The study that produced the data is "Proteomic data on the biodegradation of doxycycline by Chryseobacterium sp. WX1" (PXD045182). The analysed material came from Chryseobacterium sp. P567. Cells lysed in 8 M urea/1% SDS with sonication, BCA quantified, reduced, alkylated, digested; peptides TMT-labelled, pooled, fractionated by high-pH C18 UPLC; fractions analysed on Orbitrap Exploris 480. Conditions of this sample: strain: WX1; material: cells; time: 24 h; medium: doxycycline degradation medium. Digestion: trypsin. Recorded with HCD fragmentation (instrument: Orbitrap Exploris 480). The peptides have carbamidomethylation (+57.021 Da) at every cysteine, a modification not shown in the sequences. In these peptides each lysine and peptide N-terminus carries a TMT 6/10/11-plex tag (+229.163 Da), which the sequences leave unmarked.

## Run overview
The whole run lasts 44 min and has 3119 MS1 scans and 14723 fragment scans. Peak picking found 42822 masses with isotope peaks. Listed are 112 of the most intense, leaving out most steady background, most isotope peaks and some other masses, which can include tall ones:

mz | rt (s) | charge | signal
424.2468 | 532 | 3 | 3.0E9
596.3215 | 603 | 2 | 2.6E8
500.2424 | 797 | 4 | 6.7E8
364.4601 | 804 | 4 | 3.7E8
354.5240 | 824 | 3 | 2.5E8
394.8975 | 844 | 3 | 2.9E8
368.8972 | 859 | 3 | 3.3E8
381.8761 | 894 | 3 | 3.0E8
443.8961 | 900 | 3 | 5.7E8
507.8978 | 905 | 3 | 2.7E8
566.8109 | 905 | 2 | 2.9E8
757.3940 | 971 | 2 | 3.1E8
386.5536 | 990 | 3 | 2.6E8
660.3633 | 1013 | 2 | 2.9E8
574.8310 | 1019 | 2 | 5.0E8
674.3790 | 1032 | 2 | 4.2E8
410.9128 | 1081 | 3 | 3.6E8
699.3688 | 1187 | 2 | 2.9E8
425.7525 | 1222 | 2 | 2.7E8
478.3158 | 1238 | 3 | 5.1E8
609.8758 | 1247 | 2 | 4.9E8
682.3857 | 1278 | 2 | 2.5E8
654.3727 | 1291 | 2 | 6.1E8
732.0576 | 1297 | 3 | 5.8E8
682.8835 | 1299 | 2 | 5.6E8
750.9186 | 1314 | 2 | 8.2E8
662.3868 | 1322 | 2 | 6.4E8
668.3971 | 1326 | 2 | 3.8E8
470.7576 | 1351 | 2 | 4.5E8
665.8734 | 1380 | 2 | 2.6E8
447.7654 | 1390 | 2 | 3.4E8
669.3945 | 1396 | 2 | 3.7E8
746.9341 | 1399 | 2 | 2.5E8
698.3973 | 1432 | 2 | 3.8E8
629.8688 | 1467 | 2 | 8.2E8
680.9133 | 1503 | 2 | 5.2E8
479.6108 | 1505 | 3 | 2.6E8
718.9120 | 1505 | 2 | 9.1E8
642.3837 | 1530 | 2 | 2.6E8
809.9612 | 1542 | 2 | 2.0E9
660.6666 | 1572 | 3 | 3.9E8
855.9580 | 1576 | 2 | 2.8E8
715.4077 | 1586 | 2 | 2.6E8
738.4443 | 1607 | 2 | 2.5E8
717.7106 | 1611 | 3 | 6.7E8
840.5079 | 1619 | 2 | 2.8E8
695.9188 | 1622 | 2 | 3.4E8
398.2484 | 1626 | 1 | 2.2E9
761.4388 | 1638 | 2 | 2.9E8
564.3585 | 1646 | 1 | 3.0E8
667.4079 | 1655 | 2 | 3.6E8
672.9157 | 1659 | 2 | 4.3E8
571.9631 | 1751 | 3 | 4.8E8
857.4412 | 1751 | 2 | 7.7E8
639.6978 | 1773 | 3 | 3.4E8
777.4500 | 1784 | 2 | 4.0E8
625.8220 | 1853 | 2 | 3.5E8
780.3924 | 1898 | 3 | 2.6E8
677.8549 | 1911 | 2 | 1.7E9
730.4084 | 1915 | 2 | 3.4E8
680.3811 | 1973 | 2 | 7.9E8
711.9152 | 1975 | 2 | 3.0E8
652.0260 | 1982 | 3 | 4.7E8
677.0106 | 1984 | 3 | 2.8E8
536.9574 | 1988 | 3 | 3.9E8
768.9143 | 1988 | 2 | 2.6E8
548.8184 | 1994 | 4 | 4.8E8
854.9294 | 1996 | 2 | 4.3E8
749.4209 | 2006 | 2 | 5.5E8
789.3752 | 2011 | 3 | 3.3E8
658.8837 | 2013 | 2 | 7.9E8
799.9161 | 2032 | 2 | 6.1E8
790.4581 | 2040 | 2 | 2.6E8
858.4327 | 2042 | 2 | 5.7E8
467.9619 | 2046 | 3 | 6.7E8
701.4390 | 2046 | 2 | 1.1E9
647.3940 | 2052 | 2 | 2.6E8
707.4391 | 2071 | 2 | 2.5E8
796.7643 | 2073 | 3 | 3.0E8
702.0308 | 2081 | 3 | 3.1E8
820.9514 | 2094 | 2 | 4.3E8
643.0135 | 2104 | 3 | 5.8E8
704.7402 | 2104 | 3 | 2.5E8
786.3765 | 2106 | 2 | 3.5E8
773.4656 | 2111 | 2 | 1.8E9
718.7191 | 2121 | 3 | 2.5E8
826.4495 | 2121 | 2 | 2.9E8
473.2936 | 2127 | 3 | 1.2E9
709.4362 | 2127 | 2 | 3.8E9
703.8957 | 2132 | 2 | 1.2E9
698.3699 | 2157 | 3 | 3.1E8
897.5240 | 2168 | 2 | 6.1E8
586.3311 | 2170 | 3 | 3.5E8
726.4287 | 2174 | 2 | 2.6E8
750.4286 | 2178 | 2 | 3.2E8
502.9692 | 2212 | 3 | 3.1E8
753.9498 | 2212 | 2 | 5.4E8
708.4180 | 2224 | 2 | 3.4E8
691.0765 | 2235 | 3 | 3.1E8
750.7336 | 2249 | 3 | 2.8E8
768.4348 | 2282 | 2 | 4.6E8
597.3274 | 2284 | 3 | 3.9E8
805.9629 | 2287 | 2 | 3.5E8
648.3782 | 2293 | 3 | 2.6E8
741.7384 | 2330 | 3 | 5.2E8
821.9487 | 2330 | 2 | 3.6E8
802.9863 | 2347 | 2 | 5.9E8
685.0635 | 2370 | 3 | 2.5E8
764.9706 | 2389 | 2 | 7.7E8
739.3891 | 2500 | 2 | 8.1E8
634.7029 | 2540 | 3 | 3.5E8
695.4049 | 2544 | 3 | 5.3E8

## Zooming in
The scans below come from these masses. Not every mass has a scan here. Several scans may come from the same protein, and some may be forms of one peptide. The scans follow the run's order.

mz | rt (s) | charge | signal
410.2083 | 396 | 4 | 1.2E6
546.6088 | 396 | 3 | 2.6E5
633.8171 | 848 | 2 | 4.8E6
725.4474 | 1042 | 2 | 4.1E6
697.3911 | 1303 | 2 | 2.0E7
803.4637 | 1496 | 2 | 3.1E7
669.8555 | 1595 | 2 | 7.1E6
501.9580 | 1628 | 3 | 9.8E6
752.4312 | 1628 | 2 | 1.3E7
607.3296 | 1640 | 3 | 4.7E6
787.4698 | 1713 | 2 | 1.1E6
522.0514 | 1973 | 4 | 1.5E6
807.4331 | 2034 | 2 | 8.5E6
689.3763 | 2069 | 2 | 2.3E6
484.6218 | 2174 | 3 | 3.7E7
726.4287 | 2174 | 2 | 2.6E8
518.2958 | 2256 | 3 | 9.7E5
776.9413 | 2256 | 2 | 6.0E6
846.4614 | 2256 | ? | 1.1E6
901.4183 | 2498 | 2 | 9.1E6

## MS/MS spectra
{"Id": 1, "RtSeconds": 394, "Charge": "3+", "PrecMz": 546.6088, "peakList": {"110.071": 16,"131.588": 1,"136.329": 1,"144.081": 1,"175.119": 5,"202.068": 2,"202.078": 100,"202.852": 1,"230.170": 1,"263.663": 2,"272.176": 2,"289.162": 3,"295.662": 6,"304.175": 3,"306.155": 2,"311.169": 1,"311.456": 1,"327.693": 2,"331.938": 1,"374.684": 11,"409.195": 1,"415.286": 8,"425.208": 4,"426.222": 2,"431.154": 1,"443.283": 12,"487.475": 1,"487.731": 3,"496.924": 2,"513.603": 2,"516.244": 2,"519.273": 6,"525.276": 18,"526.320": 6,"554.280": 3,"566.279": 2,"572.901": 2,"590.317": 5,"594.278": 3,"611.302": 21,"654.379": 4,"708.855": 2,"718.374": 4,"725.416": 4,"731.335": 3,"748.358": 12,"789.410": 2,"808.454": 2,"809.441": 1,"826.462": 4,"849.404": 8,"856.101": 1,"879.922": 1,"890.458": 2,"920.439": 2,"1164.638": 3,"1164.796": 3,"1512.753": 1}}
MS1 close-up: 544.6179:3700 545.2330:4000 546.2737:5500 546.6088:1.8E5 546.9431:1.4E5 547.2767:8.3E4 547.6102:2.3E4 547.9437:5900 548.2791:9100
Peak labels:
* 175.119 = y(1)+
* 289.162 = y(2)+
* 426.222 = y(3)+
* 554.280 = y(4)+
* 611.302 = y(5)+
* 306.155 = y(5)++
* 748.358 = y(6)+
* 374.684 = y(6)++
* 849.404 = y(7)+
* 425.208 = y(7)++
* 920.439 = y(8)+
* 443.283 = b(3)+
* 590.317 = b(4)+
* 718.374 = b(5)+
* 789.410 = b(6)+
* 890.458 = b(7)+
* 409.195 = y(3)-NH3+
* 594.278 = y(5)-NH3+
* 731.335 = y(6)-NH3+
* 516.244 = y(9)-NH3++
* 526.320 = b(4)-CH4SO+
* 654.379 = b(5)-CH4SO+
* 725.416 = b(6)-CH4SO+
* 826.462 = b(7)-CH4SO+
* 415.286 = a(3)+
* 525.276 = prec-CH4SO+++
* 110.071 = imm H
* 230.170 = intact tag
Suggested sequence: GGVM[Oxidation]QATHGQHNR
Match probability: 0.99
From: Large ribosomal subunit protein uL3 (rplC, A0A1Z3W7B3, Chryseobacterium indologenes)

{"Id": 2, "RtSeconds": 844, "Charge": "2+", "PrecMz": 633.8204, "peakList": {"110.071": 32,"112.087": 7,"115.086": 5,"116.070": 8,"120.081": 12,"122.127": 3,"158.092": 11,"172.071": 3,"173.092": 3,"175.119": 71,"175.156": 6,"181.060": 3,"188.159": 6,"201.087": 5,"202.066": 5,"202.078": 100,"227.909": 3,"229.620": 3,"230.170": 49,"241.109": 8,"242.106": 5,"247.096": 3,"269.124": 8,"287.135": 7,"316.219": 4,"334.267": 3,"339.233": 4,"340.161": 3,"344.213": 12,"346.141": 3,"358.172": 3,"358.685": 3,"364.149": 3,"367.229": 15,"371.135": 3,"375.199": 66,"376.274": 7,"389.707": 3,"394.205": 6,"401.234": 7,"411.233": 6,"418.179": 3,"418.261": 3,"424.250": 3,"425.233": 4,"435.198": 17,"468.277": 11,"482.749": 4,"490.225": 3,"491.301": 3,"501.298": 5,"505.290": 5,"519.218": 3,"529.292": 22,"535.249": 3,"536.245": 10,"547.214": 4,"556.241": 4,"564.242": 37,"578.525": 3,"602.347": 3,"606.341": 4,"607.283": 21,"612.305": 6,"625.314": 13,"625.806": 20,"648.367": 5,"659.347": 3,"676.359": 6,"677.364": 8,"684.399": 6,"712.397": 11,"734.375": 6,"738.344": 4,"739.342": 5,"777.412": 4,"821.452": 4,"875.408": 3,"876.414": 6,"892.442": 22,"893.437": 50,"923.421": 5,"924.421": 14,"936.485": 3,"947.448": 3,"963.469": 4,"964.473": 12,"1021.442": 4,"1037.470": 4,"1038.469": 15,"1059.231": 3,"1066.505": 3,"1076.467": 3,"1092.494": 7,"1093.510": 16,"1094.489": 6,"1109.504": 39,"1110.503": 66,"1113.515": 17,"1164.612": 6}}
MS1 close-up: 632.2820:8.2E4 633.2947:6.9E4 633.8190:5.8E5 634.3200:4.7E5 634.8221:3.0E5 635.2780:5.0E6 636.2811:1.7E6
Peak labels:
* 175.119 = y(1)+
* 375.199 = y(3)+
* 490.225 = y(4)+
* 738.344 = y(6)+
* 923.421 = y(8)+
* 344.213 = b(1)+
* 401.234 = b(2)+
* 529.292 = b(3)+
* 676.359 = b(4)+
* 777.412 = b(5)+
* 892.442 = b(6)+
* 963.469 = b(7)+
* 158.092 = y(1)-NH3+
* 287.135 = y(2)-NH3+
* 358.172 = y(3)-NH3+
* 875.408 = b(6)-NH3+
* 316.219 = a(1)+
* 501.298 = a(3)+
* 648.367 = a(4)+
* 346.141 = int. FTD-H2O
* 364.149 = int. FTD
* 112.087 = imm R-NH3
* 120.081 = imm F
* 230.170 = intact tag
Suggested sequence: NGQFTDAER
Match probability: 0.85
Also possible: another sequence or form (0.15)
From: T9SS type A sorting domain-containing protein (EU348_02120, A0A411DI76, Chryseobacterium indologenes)

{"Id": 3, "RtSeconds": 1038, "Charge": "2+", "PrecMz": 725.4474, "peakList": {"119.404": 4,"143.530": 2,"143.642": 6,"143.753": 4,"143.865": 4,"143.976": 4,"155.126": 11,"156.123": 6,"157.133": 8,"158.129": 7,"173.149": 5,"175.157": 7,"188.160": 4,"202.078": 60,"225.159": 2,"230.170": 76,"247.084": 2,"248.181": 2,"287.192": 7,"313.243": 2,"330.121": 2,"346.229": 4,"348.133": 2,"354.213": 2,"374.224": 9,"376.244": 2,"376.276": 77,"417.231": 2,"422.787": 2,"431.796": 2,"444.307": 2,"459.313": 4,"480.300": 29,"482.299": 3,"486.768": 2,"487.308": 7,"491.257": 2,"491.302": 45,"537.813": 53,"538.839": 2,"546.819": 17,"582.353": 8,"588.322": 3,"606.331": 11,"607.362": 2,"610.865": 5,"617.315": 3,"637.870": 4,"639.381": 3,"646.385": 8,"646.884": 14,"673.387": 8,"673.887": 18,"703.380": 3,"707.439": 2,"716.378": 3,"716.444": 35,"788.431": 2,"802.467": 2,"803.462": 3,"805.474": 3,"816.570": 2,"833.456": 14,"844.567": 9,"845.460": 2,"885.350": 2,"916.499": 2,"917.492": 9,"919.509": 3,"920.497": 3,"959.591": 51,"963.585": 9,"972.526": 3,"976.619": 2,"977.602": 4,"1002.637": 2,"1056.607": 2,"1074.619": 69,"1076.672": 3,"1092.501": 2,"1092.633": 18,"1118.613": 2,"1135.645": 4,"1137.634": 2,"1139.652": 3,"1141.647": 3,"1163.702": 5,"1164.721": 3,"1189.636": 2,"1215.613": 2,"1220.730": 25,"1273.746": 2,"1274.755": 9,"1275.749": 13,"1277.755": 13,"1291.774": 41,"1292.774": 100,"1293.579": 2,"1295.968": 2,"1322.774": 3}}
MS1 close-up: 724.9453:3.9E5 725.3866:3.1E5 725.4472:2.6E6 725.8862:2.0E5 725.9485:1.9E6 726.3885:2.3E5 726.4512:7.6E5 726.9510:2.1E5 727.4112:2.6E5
Peak labels:
* 376.276 = y(1)+
* 491.302 = y(2)+
* 606.331 = y(3)+
* 963.585 = y(4)+
* 482.299 = y(4)++
* 1076.672 = y(5)+
* 538.839 = y(5)++
* 1163.702 = y(6)+
* 582.353 = y(6)++
* 287.192 = b(1)+
* 374.224 = b(2)+
* 487.308 = b(3)+
* 844.567 = b(4)+
* 422.787 = b(4)++
* 959.591 = b(5)+
* 480.300 = b(5)++
* 1074.619 = b(6)+
* 537.813 = b(6)++
* 588.322 = y(3)-H2O+
* 1056.607 = b(6)-H2O+
* 346.229 = a(2)+
* 459.313 = a(3)+
* 816.570 = a(4)+
* 716.444 = prec-H2O++
* 230.170 = intact tag
Suggested sequence: GSLKDDK
Match probability: 0.98
From: Uncharacterized protein (EU348_12900, A0A411DNS8, Chryseobacterium indologenes)

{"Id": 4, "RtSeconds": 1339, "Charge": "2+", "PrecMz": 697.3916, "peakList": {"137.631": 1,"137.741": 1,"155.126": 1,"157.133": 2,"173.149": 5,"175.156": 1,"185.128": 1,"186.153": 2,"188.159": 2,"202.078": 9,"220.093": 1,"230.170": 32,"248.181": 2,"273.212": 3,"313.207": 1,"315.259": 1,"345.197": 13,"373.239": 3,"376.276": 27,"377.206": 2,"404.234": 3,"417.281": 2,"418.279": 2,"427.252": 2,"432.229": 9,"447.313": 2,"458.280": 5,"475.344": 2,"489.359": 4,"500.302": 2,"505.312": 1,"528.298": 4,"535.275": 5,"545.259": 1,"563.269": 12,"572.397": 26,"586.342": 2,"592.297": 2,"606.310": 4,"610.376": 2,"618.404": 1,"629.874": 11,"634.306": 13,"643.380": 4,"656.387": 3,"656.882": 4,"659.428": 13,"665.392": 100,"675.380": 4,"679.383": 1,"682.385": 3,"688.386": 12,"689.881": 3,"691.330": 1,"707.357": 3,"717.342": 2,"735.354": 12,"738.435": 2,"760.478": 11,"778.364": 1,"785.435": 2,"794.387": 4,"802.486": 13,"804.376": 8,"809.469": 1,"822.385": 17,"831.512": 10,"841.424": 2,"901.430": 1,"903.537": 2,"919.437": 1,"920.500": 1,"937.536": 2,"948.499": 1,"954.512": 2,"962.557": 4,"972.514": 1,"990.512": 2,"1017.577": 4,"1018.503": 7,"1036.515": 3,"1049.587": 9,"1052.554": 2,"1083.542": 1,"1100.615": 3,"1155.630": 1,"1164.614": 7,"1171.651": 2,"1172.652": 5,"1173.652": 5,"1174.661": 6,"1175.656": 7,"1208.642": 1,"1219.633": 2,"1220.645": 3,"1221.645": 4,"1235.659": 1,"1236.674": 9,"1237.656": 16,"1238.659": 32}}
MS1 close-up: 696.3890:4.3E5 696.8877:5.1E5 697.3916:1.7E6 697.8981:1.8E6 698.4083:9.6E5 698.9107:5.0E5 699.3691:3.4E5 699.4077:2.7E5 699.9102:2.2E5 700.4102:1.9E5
Peak labels:
* 376.276 = y(1)+
* 475.344 = y(2)+
* 572.397 = y(3)+
* 659.428 = y(4)+
* 760.478 = y(5)+
* 831.512 = y(6)+
* 962.557 = y(7)+
* 1049.587 = y(8)+
* 345.197 = b(1)+
* 432.229 = b(2)+
* 563.269 = b(3)+
* 634.306 = b(4)+
* 735.354 = b(5)+
* 822.385 = b(6)+
* 919.437 = b(7)+
* 1018.503 = b(8)+
* 545.259 = b(3)-H2O+
* 717.342 = b(5)-H2O+
* 804.376 = b(6)-H2O+
* 901.430 = b(7)-H2O+
* 404.234 = a(2)+
* 535.275 = a(3)+
* 606.310 = a(4)+
* 707.357 = a(5)+
* 794.387 = a(6)+
* 990.512 = a(8)+
* 688.386 = prec-H2O++
* 230.170 = intact tag
Suggested sequence: DSMATSPVK
Match probability: 0.99
From: Cytochrome C551 (EU348_03405, A0A411DIQ4, Chryseobacterium indologenes)

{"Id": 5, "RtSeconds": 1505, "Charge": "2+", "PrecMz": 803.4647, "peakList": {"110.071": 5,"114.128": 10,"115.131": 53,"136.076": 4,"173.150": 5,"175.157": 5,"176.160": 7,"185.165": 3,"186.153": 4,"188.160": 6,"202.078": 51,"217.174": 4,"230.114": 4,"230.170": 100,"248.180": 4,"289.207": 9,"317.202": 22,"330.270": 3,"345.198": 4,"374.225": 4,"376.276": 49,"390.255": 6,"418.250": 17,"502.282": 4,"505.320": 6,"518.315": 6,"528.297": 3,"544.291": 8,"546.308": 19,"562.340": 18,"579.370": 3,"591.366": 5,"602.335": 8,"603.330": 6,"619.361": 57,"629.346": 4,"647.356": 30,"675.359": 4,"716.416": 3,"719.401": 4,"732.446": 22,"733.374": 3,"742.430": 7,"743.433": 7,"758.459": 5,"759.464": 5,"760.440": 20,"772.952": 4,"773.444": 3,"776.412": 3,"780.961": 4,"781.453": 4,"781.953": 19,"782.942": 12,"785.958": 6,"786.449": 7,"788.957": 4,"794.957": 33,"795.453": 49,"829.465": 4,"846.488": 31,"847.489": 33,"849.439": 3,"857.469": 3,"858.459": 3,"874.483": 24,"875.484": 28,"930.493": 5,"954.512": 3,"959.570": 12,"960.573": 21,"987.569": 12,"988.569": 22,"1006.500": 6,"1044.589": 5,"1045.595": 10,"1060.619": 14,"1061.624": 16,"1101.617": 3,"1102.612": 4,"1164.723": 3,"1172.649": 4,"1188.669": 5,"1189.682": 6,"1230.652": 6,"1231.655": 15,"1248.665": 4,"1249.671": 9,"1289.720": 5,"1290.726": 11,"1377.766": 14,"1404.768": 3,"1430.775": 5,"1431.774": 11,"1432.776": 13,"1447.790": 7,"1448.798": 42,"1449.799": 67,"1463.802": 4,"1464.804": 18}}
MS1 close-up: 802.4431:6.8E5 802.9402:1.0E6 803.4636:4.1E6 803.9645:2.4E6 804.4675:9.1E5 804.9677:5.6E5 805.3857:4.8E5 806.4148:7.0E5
Peak labels:
* 376.276 = y(1)+
* 505.320 = y(2)+
* 562.340 = y(3)+
* 619.361 = y(4)+
* 732.446 = y(5)+
* 846.488 = y(6)+
* 959.570 = y(7)+
* 1060.619 = y(8)+
* 1188.669 = y(9)+
* 1289.720 = y(10)+
* 317.202 = b(1)+
* 418.250 = b(2)+
* 546.308 = b(3)+
* 647.356 = b(4)+
* 760.440 = b(5)+
* 874.483 = b(6)+
* 987.569 = b(7)+
* 1044.589 = b(8)+
* 1101.617 = b(9)+
* 1230.652 = b(10)+
* 602.335 = y(4)-NH3+
* 829.465 = y(6)-NH3+
* 528.297 = b(3)-H2O+
* 629.346 = b(4)-H2O+
* 742.430 = b(5)-H2O+
* 289.207 = a(1)+
* 390.255 = a(2)+
* 518.315 = a(3)+
* 794.957 = prec-NH3++
* 230.170 = intact tag
* 795.453 = prec-NH3++ iso1
* 847.489 = y(6)+ iso1
* 1061.624 = y(8)+ iso1
* 1102.612 = b(9)+ iso1
* 1189.682 = y(9)+ iso1
Suggested sequence: STQTINLGGEK
Match probability: 0.99
From: L-serine dehydratase (EU348_16180, A0A411DQN2, Chryseobacterium indologenes)

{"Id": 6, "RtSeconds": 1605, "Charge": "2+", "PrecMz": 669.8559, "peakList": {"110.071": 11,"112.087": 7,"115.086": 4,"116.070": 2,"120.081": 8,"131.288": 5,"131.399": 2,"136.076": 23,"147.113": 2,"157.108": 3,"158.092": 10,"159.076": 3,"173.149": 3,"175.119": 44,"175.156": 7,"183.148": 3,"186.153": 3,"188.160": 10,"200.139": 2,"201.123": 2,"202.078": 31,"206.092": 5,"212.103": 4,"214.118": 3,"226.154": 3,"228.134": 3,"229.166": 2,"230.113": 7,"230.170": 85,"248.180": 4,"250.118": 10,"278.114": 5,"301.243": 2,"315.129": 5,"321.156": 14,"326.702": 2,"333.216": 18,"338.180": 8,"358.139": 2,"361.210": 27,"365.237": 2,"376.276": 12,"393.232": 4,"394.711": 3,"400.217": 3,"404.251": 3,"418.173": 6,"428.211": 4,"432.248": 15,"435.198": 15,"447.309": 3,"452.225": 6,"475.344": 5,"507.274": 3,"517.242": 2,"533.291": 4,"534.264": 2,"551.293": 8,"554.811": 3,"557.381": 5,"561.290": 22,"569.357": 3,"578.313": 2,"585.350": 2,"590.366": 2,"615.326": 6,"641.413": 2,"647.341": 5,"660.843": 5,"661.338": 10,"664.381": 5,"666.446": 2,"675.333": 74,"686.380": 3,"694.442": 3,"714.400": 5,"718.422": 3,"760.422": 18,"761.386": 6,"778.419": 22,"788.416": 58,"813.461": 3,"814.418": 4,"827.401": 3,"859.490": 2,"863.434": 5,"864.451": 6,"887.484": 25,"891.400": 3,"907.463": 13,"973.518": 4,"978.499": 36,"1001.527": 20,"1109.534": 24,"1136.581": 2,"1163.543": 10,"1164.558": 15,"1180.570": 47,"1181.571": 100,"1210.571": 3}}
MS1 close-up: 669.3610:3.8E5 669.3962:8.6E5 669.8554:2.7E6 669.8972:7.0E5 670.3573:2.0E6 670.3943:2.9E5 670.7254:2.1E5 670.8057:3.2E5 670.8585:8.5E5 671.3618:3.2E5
Peak labels:
* 175.119 = y(1)+
* 338.180 = y(2)+
* 452.225 = y(3)+
* 551.293 = y(4)+
* 664.381 = y(5)+
* 778.419 = y(6)+
* 907.463 = y(7)+
* 978.499 = y(8)+
* 361.210 = b(1)+
* 432.248 = b(2)+
* 561.290 = b(3)+
* 675.333 = b(4)+
* 788.416 = b(5)+
* 887.484 = b(6)+
* 1001.527 = b(7)+
* 157.108 = y(1)-H2O+
* 158.092 = y(1)-NH3+
* 321.156 = y(2)-NH3+
* 435.198 = y(3)-NH3+
* 534.264 = y(4)-NH3+
* 761.386 = y(6)-NH3+
* 333.216 = a(1)+
* 404.251 = a(2)+
* 533.291 = a(3)+
* 647.341 = a(4)+
* 760.422 = a(5)+
* 859.490 = a(6)+
* 660.843 = prec-H2O++
* 661.338 = prec-NH3++
* 200.139 = int. NI-CO
* 214.118 = int. VN
* 228.134 = int. NI
* 250.118 = int. NY-CO
* 278.114 = int. NY
* 315.129 = int. AEN
* 428.211 = int. AENI
* 112.087 = imm R-NH3
* 136.076 = imm Y
* 230.170 = intact tag
Suggested sequence: MAENIVNYR
Match probability: 0.99
From: RNA-binding transcriptional accessory protein (EG352_05060, A0AAD0YU47, Chryseobacterium indologenes)

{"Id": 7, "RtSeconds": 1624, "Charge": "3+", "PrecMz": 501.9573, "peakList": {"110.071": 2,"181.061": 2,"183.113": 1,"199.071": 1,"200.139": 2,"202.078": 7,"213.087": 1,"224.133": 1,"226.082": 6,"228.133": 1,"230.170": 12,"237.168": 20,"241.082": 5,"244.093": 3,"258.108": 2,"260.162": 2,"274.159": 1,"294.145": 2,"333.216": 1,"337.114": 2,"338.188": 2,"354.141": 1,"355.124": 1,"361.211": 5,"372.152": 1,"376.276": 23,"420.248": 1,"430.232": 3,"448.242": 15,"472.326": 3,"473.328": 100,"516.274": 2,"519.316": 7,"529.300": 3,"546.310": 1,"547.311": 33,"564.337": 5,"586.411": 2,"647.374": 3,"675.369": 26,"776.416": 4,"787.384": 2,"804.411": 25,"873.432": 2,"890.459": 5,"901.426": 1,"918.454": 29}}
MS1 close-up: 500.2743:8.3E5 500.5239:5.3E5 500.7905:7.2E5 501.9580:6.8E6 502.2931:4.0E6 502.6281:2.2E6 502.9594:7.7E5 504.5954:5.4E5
Peak labels:
* 376.276 = y(1)+
* 473.328 = y(2)+
* 237.168 = y(2)++
* 586.411 = y(3)+
* 361.211 = b(1)+
* 448.242 = b(2)+
* 547.311 = b(3)+
* 675.369 = b(4)+
* 804.411 = b(5)+
* 918.454 = b(6)+
* 430.232 = b(2)-H2O+
* 529.300 = b(3)-H2O+
* 787.384 = b(5)-NH3+
* 901.426 = b(6)-NH3+
* 333.216 = a(1)+
* 420.248 = a(2)+
* 519.316 = a(3)+
* 647.374 = a(4)+
* 776.416 = a(5)+
* 890.459 = a(6)+
* 200.139 = int. VQ-CO
* 226.082 = int. EN-H2O
* 228.133 = int. VQ
* 244.093 = int. EN
* 258.108 = int. QE
* 354.141 = int. QEN-H2O
* 372.152 = int. QEN
* 230.170 = intact tag
Suggested sequence: MSVQENIPK
Match probability: 0.99
From: Uncharacterized protein (EU348_12900, A0A411DNS8, Chryseobacterium indologenes)

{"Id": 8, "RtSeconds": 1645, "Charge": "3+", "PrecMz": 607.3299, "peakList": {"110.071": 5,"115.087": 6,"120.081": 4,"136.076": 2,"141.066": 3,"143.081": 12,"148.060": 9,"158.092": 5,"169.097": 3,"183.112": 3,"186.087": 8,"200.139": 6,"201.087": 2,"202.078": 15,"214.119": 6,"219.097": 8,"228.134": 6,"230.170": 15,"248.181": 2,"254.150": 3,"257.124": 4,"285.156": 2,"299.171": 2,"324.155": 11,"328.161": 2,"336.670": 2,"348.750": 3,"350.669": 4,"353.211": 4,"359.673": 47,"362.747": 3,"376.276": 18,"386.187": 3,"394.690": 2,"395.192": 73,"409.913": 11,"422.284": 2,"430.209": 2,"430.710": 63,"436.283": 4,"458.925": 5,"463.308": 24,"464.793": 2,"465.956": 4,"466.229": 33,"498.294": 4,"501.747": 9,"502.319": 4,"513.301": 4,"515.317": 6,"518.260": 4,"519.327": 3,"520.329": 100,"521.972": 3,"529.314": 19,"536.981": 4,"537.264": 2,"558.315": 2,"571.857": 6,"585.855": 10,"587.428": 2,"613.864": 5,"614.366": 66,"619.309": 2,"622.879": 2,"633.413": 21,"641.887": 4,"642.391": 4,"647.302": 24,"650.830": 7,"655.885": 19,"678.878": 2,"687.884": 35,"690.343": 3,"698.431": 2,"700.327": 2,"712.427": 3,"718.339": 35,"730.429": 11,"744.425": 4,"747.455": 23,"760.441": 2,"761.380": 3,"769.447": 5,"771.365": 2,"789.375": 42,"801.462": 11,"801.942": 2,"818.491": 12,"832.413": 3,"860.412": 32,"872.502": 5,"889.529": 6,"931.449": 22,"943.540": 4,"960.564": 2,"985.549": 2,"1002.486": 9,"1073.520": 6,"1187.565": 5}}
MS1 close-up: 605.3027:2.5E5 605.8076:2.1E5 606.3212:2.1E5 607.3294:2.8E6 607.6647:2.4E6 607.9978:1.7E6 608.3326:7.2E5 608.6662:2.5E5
Peak labels:
* 148.060 = y(1)+
* 219.097 = y(2)+
* 587.428 = b(1)+
* 362.747 = b(2)++
* 436.283 = b(3)++
* 464.793 = b(4)++
* 529.314 = b(5)++
* 585.855 = b(6)++
* 614.366 = b(7)++
* 687.884 = b(8)++
* 744.425 = b(9)++
* 201.087 = y(2)-H2O+
* 678.878 = b(8)-H2O++
* 110.071 = imm H
* 120.081 = imm F
* 230.170 = intact tag
Suggested sequence: KHFGELGM[Oxidation]LNAE
Match probability: 0.99
From: Peptide methionine sulfoxide reductase MsrA (msrA, A0A411DSG7, Chryseobacterium indologenes)

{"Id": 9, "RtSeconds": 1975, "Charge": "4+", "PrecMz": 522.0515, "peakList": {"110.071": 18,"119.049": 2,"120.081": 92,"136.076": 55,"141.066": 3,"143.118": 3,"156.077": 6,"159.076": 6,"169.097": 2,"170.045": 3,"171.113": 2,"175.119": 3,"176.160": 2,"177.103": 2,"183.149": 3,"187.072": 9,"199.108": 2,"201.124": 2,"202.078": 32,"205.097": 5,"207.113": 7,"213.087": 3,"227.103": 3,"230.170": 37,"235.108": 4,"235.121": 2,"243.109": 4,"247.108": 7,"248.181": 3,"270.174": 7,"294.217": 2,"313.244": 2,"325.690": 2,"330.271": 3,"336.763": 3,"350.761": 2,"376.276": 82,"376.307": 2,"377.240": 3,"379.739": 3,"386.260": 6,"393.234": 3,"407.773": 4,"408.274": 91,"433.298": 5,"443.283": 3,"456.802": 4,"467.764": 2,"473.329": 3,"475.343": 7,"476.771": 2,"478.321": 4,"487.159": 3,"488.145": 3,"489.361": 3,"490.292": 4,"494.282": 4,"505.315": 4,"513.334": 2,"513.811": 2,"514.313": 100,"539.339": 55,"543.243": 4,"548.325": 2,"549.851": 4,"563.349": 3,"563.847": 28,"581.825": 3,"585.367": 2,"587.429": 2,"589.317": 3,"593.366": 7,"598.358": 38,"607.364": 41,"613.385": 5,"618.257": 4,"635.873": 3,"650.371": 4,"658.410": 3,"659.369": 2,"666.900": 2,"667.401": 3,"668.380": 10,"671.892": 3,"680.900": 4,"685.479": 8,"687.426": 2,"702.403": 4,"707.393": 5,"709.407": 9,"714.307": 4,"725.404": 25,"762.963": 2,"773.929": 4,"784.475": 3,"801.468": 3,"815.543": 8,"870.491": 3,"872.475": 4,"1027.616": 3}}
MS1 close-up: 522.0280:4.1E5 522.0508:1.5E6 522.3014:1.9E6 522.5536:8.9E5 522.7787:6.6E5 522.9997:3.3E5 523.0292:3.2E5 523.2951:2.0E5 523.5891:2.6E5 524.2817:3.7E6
Peak labels:
* 376.276 = y(1)+
* 539.339 = y(2)+
* 270.174 = y(2)++
* 668.380 = y(3)+
* 725.404 = y(4)+
* 872.475 = y(5)+
* 587.429 = b(1)+
* 294.217 = b(1)++
* 350.761 = b(2)++
* 815.543 = b(3)+
* 408.274 = b(3)++
* 456.802 = b(4)++
* 1027.616 = b(5)+
* 514.313 = b(5)++
* 563.847 = b(6)++
* 607.364 = b(7)++
* 680.900 = b(8)++
* 709.407 = b(9)++
* 773.929 = b(10)++
* 650.371 = y(3)-H2O+
* 325.690 = y(3)-H2O++
* 707.393 = y(4)-H2O+
* 598.358 = b(7)-H2O++
* 671.892 = b(8)-H2O++
* 159.076 = int. GE-CO
* 177.103 = int. FG-CO
* 187.072 = int. GE
* 205.097 = int. FG
* 207.113 = int. SF-CO
* 213.087 = int. DP
* 235.108 = int. SF
* 120.081 = imm F
* 136.076 = imm Y
* 230.170 = intact tag
Suggested sequence: KIDPDVSFGEYK
Match probability: 0.99
From: DUF3667 domain-containing protein (EU348_01630, A0A411DHR2, Chryseobacterium indologenes)

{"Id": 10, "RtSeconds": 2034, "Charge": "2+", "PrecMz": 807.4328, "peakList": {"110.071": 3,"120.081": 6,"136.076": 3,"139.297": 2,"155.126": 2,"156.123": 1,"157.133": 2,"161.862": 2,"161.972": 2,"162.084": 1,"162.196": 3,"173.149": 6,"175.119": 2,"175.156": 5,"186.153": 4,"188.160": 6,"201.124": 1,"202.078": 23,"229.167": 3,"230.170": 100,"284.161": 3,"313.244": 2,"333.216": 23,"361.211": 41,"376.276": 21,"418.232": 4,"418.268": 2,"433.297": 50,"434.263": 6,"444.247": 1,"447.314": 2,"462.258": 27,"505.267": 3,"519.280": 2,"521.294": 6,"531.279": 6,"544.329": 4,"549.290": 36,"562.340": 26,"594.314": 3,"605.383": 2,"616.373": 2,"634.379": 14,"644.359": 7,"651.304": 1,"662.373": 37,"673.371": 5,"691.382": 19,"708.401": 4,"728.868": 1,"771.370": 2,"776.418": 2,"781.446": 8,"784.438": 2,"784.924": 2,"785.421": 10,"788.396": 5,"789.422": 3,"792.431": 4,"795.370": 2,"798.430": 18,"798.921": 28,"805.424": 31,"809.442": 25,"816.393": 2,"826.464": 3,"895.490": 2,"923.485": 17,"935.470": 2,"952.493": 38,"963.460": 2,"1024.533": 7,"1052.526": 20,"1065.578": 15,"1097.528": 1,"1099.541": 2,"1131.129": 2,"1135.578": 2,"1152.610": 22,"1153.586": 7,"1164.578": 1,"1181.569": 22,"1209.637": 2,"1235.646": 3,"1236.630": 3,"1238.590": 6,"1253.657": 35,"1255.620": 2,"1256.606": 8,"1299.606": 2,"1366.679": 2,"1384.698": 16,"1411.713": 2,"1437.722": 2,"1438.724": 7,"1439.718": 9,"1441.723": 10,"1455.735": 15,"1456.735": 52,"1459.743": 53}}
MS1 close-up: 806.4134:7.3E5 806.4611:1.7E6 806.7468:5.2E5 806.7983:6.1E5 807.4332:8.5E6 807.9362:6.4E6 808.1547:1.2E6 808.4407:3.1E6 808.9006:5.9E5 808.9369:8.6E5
Peak labels:
* 376.276 = y(1)+
* 433.297 = y(2)+
* 562.340 = y(3)+
* 691.382 = y(4)+
* 805.424 = y(5)+
* 952.493 = y(6)+
* 1065.578 = y(7)+
* 1152.610 = y(8)+
* 1253.657 = y(9)+
* 361.211 = b(1)+
* 462.258 = b(2)+
* 549.290 = b(3)+
* 662.373 = b(4)+
* 809.442 = b(5)+
* 923.485 = b(6)+
* 1052.526 = b(7)+
* 1181.569 = b(8)+
* 1238.590 = b(9)+
* 544.329 = y(3)-H2O+
* 673.371 = y(4)-H2O+
* 788.396 = y(5)-NH3+
* 935.470 = y(6)-NH3+
* 1135.578 = y(8)-NH3+
* 1235.646 = y(9)-H2O+
* 1236.630 = y(9)-NH3+
* 444.247 = b(2)-H2O+
* 531.279 = b(3)-H2O+
* 644.359 = b(4)-H2O+
* 333.216 = a(1)+
* 434.263 = a(2)+
* 521.294 = a(3)+
* 634.379 = a(4)+
* 781.446 = a(5)+
* 895.490 = a(6)+
* 1024.533 = a(7)+
* 798.430 = prec-H2O++
* 798.921 = prec-NH3++
* 201.124 = int. SL
* 120.081 = imm F
* 230.170 = intact tag
Suggested sequence: MTSLFNEEGK
Match probability: 0.99
From: Large ribosomal subunit protein uL3 (rplC, A0A1Z3W7B3, Chryseobacterium indologenes)

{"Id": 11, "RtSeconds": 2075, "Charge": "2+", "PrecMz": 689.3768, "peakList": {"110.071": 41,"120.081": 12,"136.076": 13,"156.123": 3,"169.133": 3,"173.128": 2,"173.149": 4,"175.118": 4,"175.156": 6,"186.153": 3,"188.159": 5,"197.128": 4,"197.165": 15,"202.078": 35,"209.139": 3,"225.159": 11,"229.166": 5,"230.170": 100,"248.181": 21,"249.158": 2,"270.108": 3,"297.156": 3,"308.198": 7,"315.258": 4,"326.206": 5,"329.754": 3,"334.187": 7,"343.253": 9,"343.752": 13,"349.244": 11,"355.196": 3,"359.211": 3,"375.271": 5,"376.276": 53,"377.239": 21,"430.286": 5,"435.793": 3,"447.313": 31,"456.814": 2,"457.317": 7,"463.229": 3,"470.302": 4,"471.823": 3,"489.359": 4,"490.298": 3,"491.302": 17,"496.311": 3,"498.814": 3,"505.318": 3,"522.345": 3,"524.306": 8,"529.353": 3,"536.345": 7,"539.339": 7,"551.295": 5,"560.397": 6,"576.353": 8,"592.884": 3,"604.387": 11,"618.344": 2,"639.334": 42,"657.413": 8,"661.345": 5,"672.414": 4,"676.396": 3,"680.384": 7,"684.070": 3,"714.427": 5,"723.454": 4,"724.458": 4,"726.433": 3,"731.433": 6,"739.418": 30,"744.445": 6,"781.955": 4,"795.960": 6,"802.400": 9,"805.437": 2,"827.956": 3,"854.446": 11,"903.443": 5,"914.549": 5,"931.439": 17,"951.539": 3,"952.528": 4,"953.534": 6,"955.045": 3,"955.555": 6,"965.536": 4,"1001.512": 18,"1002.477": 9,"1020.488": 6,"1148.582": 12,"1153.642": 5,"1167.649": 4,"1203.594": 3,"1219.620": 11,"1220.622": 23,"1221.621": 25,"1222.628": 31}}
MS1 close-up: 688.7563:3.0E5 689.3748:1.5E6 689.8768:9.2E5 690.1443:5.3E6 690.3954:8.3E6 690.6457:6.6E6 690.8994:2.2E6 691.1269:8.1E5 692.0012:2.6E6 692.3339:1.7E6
Peak labels:
* 376.276 = y(1)+
* 447.313 = y(2)+
* 576.353 = y(3)+
* 739.418 = y(4)+
* 854.446 = y(5)+
* 1001.512 = y(6)+
* 377.239 = b(1)+
* 524.306 = b(2)+
* 639.334 = b(3)+
* 802.400 = b(4)+
* 931.439 = b(5)+
* 1002.477 = b(6)+
* 430.286 = y(2)-NH3+
* 349.244 = a(1)+
* 496.311 = a(2)+
* 903.443 = a(5)+
* 120.081 = imm F
* 136.076 = imm Y
* 230.170 = intact tag
Suggested sequence: FFDYEAK
Match probability: 0.99
From: D-alanine--D-alanine ligase (ddl, A0A411DPG0, Chryseobacterium indologenes)

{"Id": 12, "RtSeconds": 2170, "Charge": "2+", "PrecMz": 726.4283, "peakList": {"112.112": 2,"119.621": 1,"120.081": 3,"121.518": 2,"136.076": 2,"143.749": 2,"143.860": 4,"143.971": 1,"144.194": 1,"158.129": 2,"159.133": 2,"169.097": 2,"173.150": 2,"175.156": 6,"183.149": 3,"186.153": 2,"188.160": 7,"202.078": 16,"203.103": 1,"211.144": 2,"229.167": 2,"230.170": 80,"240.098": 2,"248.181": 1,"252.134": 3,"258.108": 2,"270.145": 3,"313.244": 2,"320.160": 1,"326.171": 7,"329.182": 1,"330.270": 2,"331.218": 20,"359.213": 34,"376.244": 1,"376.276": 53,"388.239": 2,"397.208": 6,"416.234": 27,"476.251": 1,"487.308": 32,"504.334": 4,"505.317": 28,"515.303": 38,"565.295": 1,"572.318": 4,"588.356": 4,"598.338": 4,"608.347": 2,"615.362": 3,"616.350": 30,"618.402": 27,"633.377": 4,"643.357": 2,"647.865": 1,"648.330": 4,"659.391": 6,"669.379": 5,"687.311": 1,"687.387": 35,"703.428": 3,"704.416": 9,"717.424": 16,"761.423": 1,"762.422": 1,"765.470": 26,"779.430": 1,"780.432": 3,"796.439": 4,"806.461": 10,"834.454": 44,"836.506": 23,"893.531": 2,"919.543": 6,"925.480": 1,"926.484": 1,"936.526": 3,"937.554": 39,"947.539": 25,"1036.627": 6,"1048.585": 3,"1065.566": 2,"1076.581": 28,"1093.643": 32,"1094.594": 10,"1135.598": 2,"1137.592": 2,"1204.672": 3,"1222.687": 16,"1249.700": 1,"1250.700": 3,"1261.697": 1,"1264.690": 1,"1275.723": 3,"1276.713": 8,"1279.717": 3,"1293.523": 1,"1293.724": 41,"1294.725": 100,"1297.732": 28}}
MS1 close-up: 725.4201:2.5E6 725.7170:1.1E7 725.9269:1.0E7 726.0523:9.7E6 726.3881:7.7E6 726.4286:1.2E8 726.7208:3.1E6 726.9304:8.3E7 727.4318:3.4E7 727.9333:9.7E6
Peak labels:
* 376.276 = y(1)+
* 505.317 = y(2)+
* 618.402 = y(3)+
* 765.470 = y(4)+
* 836.506 = y(5)+
* 937.554 = y(6)+
* 1036.627 = y(7)+
* 1093.643 = y(8)+
* 359.213 = b(1)+
* 416.234 = b(2)+
* 515.303 = b(3)+
* 616.350 = b(4)+
* 687.387 = b(5)+
* 834.454 = b(6)+
* 947.539 = b(7)+
* 1076.581 = b(8)+
* 919.543 = y(6)-H2O+
* 598.338 = b(4)-H2O+
* 669.379 = b(5)-H2O+
* 331.218 = a(1)+
* 388.239 = a(2)+
* 487.308 = a(3)+
* 588.356 = a(4)+
* 659.391 = a(5)+
* 806.461 = a(6)+
* 1048.585 = a(8)+
* 717.424 = prec-H2O++
* 320.160 = int. TAF
* 329.182 = int. GVTA
* 120.081 = imm F
* 230.170 = intact tag
Suggested sequence: EGVTAFLEK
Match probability: 0.99
From: Enoyl-CoA hydratase (EU348_13070, A0A411DNW8, Chryseobacterium indologenes)

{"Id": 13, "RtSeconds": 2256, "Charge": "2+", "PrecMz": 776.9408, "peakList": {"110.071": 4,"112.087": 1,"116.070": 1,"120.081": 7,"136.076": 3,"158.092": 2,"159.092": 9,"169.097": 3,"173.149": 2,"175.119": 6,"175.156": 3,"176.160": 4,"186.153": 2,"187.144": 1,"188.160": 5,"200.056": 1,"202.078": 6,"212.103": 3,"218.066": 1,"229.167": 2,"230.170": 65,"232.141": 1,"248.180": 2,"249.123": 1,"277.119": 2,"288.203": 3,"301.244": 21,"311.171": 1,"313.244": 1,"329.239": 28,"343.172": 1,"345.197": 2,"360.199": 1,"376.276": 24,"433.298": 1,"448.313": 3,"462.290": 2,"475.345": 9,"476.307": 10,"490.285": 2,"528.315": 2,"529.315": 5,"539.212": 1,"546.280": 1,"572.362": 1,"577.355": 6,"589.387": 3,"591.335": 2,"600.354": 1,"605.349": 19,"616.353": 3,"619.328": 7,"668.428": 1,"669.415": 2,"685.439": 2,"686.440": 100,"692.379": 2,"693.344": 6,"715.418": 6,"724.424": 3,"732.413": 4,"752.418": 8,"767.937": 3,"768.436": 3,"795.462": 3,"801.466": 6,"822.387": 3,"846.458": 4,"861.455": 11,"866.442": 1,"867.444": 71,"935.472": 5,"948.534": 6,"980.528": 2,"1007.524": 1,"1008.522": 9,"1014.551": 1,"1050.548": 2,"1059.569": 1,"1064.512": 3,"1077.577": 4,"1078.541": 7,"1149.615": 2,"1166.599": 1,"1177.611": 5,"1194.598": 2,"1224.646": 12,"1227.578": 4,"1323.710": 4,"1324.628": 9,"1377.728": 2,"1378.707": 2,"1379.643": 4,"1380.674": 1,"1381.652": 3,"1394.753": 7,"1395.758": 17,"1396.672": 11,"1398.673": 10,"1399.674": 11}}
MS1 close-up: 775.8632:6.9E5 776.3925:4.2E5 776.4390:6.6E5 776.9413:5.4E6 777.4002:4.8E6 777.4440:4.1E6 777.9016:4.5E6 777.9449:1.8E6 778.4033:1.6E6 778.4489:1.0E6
Peak labels:
* 376.276 = y(1)+
* 475.345 = y(2)+
* 589.387 = y(3)+
* 686.440 = y(4)+
* 801.466 = y(5)+
* 948.534 = y(6)+
* 1077.577 = y(7)+
* 1224.646 = y(8)+
* 329.239 = b(1)+
* 476.307 = b(2)+
* 605.349 = b(3)+
* 752.418 = b(4)+
* 867.444 = b(5)+
* 1078.541 = b(7)+
* 1177.611 = b(8)+
* 572.362 = y(3)-NH3+
* 668.428 = y(4)-H2O+
* 669.415 = y(4)-NH3+
* 1059.569 = y(7)-H2O+
* 301.244 = a(1)+
* 448.313 = a(2)+
* 577.355 = a(3)+
* 724.424 = a(4)+
* 1050.548 = a(7)+
* 1149.615 = a(8)+
* 767.937 = prec-H2O++
* 768.436 = prec-NH3++
* 212.103 = int. PN
* 249.123 = int. FE-CO
* 277.119 = int. FE
* 311.171 = int. PNV
* 539.212 = int. FEFD
* 120.081 = imm F
* 230.170 = intact tag
Suggested sequence: VFEFDPNVK
Match probability: 0.99
From: RNA-binding transcriptional accessory protein (EG352_05060, A0AAD0YU47, Chryseobacterium indologenes)

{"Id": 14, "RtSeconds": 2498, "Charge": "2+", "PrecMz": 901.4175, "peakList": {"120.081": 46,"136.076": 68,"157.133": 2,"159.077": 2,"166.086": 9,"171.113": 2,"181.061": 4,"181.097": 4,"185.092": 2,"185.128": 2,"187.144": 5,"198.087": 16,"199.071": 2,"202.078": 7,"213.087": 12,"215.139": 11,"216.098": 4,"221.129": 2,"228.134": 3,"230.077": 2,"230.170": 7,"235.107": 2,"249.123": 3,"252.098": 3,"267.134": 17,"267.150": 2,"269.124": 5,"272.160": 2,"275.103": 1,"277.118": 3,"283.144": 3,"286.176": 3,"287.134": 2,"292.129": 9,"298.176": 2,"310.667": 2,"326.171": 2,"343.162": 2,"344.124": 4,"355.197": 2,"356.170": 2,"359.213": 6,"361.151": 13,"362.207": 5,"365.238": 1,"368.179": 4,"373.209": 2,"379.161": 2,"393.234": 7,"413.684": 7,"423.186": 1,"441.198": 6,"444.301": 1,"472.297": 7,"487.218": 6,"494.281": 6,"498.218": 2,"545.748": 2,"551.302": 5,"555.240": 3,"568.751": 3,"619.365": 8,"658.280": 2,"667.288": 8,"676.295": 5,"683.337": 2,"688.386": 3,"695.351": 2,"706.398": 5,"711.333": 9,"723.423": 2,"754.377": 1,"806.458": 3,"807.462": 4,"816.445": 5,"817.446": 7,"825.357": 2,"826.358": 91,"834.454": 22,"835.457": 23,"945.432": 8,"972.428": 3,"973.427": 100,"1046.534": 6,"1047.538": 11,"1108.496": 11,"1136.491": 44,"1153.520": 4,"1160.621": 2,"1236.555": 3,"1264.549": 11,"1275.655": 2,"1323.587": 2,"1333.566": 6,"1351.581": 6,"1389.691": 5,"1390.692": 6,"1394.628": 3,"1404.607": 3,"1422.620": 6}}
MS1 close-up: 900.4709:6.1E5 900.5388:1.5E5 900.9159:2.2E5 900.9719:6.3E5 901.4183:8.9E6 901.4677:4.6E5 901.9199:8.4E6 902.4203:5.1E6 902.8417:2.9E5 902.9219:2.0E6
Peak labels:
* 166.086 = y(1)+
* 267.134 = y(2)+
* 393.234 = b(1)+
* 494.281 = b(2)+
* 551.302 = b(3)+
* 711.333 = b(4)+
* 826.358 = b(5)+
* 973.427 = b(6)+
* 1136.491 = b(7)+
* 1264.549 = b(8)+
* 1351.581 = b(9)+
* 1422.620 = b(10)+
* 249.123 = y(2)-H2O+
* 362.207 = y(3)-H2O+
* 1333.566 = b(9)-H2O+
* 1404.607 = b(10)-H2O+
* 365.238 = a(1)+
* 683.337 = a(4)+
* 945.432 = a(6)+
* 1108.496 = a(7)+
* 1236.555 = a(8)+
* 1323.587 = a(9)+
* 1394.628 = a(10)+
* 157.133 = int. AL-CO
* 159.077 = int. TG
* 185.128 = int. AL
* 187.144 = int. LT-CO
* 198.087 = int. QS-H2O
* 215.139 = int. LT
* 216.098 = int. QS
* 269.124 = int. QSA-H2O
* 272.160 = int. SAL
* 286.176 = int. ALT
* 287.134 = int. QSA
* 292.129 = int. YQ
* 361.151 = int. YQS-H2O
* 373.209 = int. SALT
* 379.161 = int. YQS
* 120.081 = imm F
* 136.076 = imm Y
* 230.170 = intact tag
Suggested sequence: YTGCDFYQSALTF
Match probability: 0.99
From: D-alanine--D-alanine ligase (ddl, A0A411DPG0, Chryseobacterium indologenes)

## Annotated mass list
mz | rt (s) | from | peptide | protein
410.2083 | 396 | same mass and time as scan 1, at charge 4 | GGVM[Oxidation]QATHGQHNR | rplC
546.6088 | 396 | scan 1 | GGVM[Oxidation]QATHGQHNR | rplC
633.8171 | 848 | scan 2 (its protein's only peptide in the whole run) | NGQFTDAER | T9SS type A sorting domain-containing protein (A0A411DI76) (rests on one peptide)
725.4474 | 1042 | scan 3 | GSLKDDK | Uncharacterized protein (A0A411DNS8)
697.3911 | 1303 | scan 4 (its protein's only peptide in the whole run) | DSMATSPVK | Cytochrome C551 (A0A411DIQ4) (rests on one peptide)
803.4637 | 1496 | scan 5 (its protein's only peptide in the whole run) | STQTINLGGEK | L-serine dehydratase (A0A411DQN2) (rests on one peptide)
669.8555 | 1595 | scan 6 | MAENIVNYR | RNA-binding transcriptional accessory protein (A0AAD0YU47)
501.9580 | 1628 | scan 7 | MSVQENIPK | Uncharacterized protein (A0A411DNS8)
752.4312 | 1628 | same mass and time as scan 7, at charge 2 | MSVQENIPK | Uncharacterized protein (A0A411DNS8)
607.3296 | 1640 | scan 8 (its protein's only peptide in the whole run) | KHFGELGM[Oxidation]LNAE | msrA (rests on one peptide)
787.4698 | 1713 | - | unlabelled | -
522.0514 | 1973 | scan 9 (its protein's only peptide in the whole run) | KIDPDVSFGEYK | DUF3667 domain-containing protein (A0A411DHR2) (rests on one peptide)
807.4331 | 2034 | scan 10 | MTSLFNEEGK | rplC
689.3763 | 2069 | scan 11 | FFDYEAK | ddl
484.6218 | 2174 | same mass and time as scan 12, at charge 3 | EGVTAFLEK | Enoyl-CoA hydratase (A0A411DNW8)
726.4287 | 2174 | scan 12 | EGVTAFLEK | Enoyl-CoA hydratase (A0A411DNW8)
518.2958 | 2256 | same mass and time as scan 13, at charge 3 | VFEFDPNVK | RNA-binding transcriptional accessory protein (A0AAD0YU47)
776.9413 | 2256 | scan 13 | VFEFDPNVK | RNA-binding transcriptional accessory protein (A0AAD0YU47)
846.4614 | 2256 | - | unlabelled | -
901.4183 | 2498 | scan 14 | YTGCDFYQSALTF | ddl

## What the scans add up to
- Scans 1 and 10: 2 peptides of Large ribosomal subunit protein uL3 (rplC, A0A1Z3W7B3, Chryseobacterium indologenes). These scans cover residues 11-20 and 128-140 of its 208 residues.
- Scans 3 and 7: 2 peptides of Uncharacterized protein (EU348_12900, A0A411DNS8, Chryseobacterium indologenes). These scans cover residues 101-109 and 115-121 of its 158 residues.
- Scans 6 and 13: 2 peptides of RNA-binding transcriptional accessory protein (EG352_05060, A0AAD0YU47, Chryseobacterium indologenes). These scans cover residues 502-510 and 621-629 of its 707 residues.
- Scans 11 and 14: 2 peptides of D-alanine--D-alanine ligase (ddl, A0A411DPG0, Chryseobacterium indologenes). These scans cover residues 105-117 and 230-236 of its 327 residues.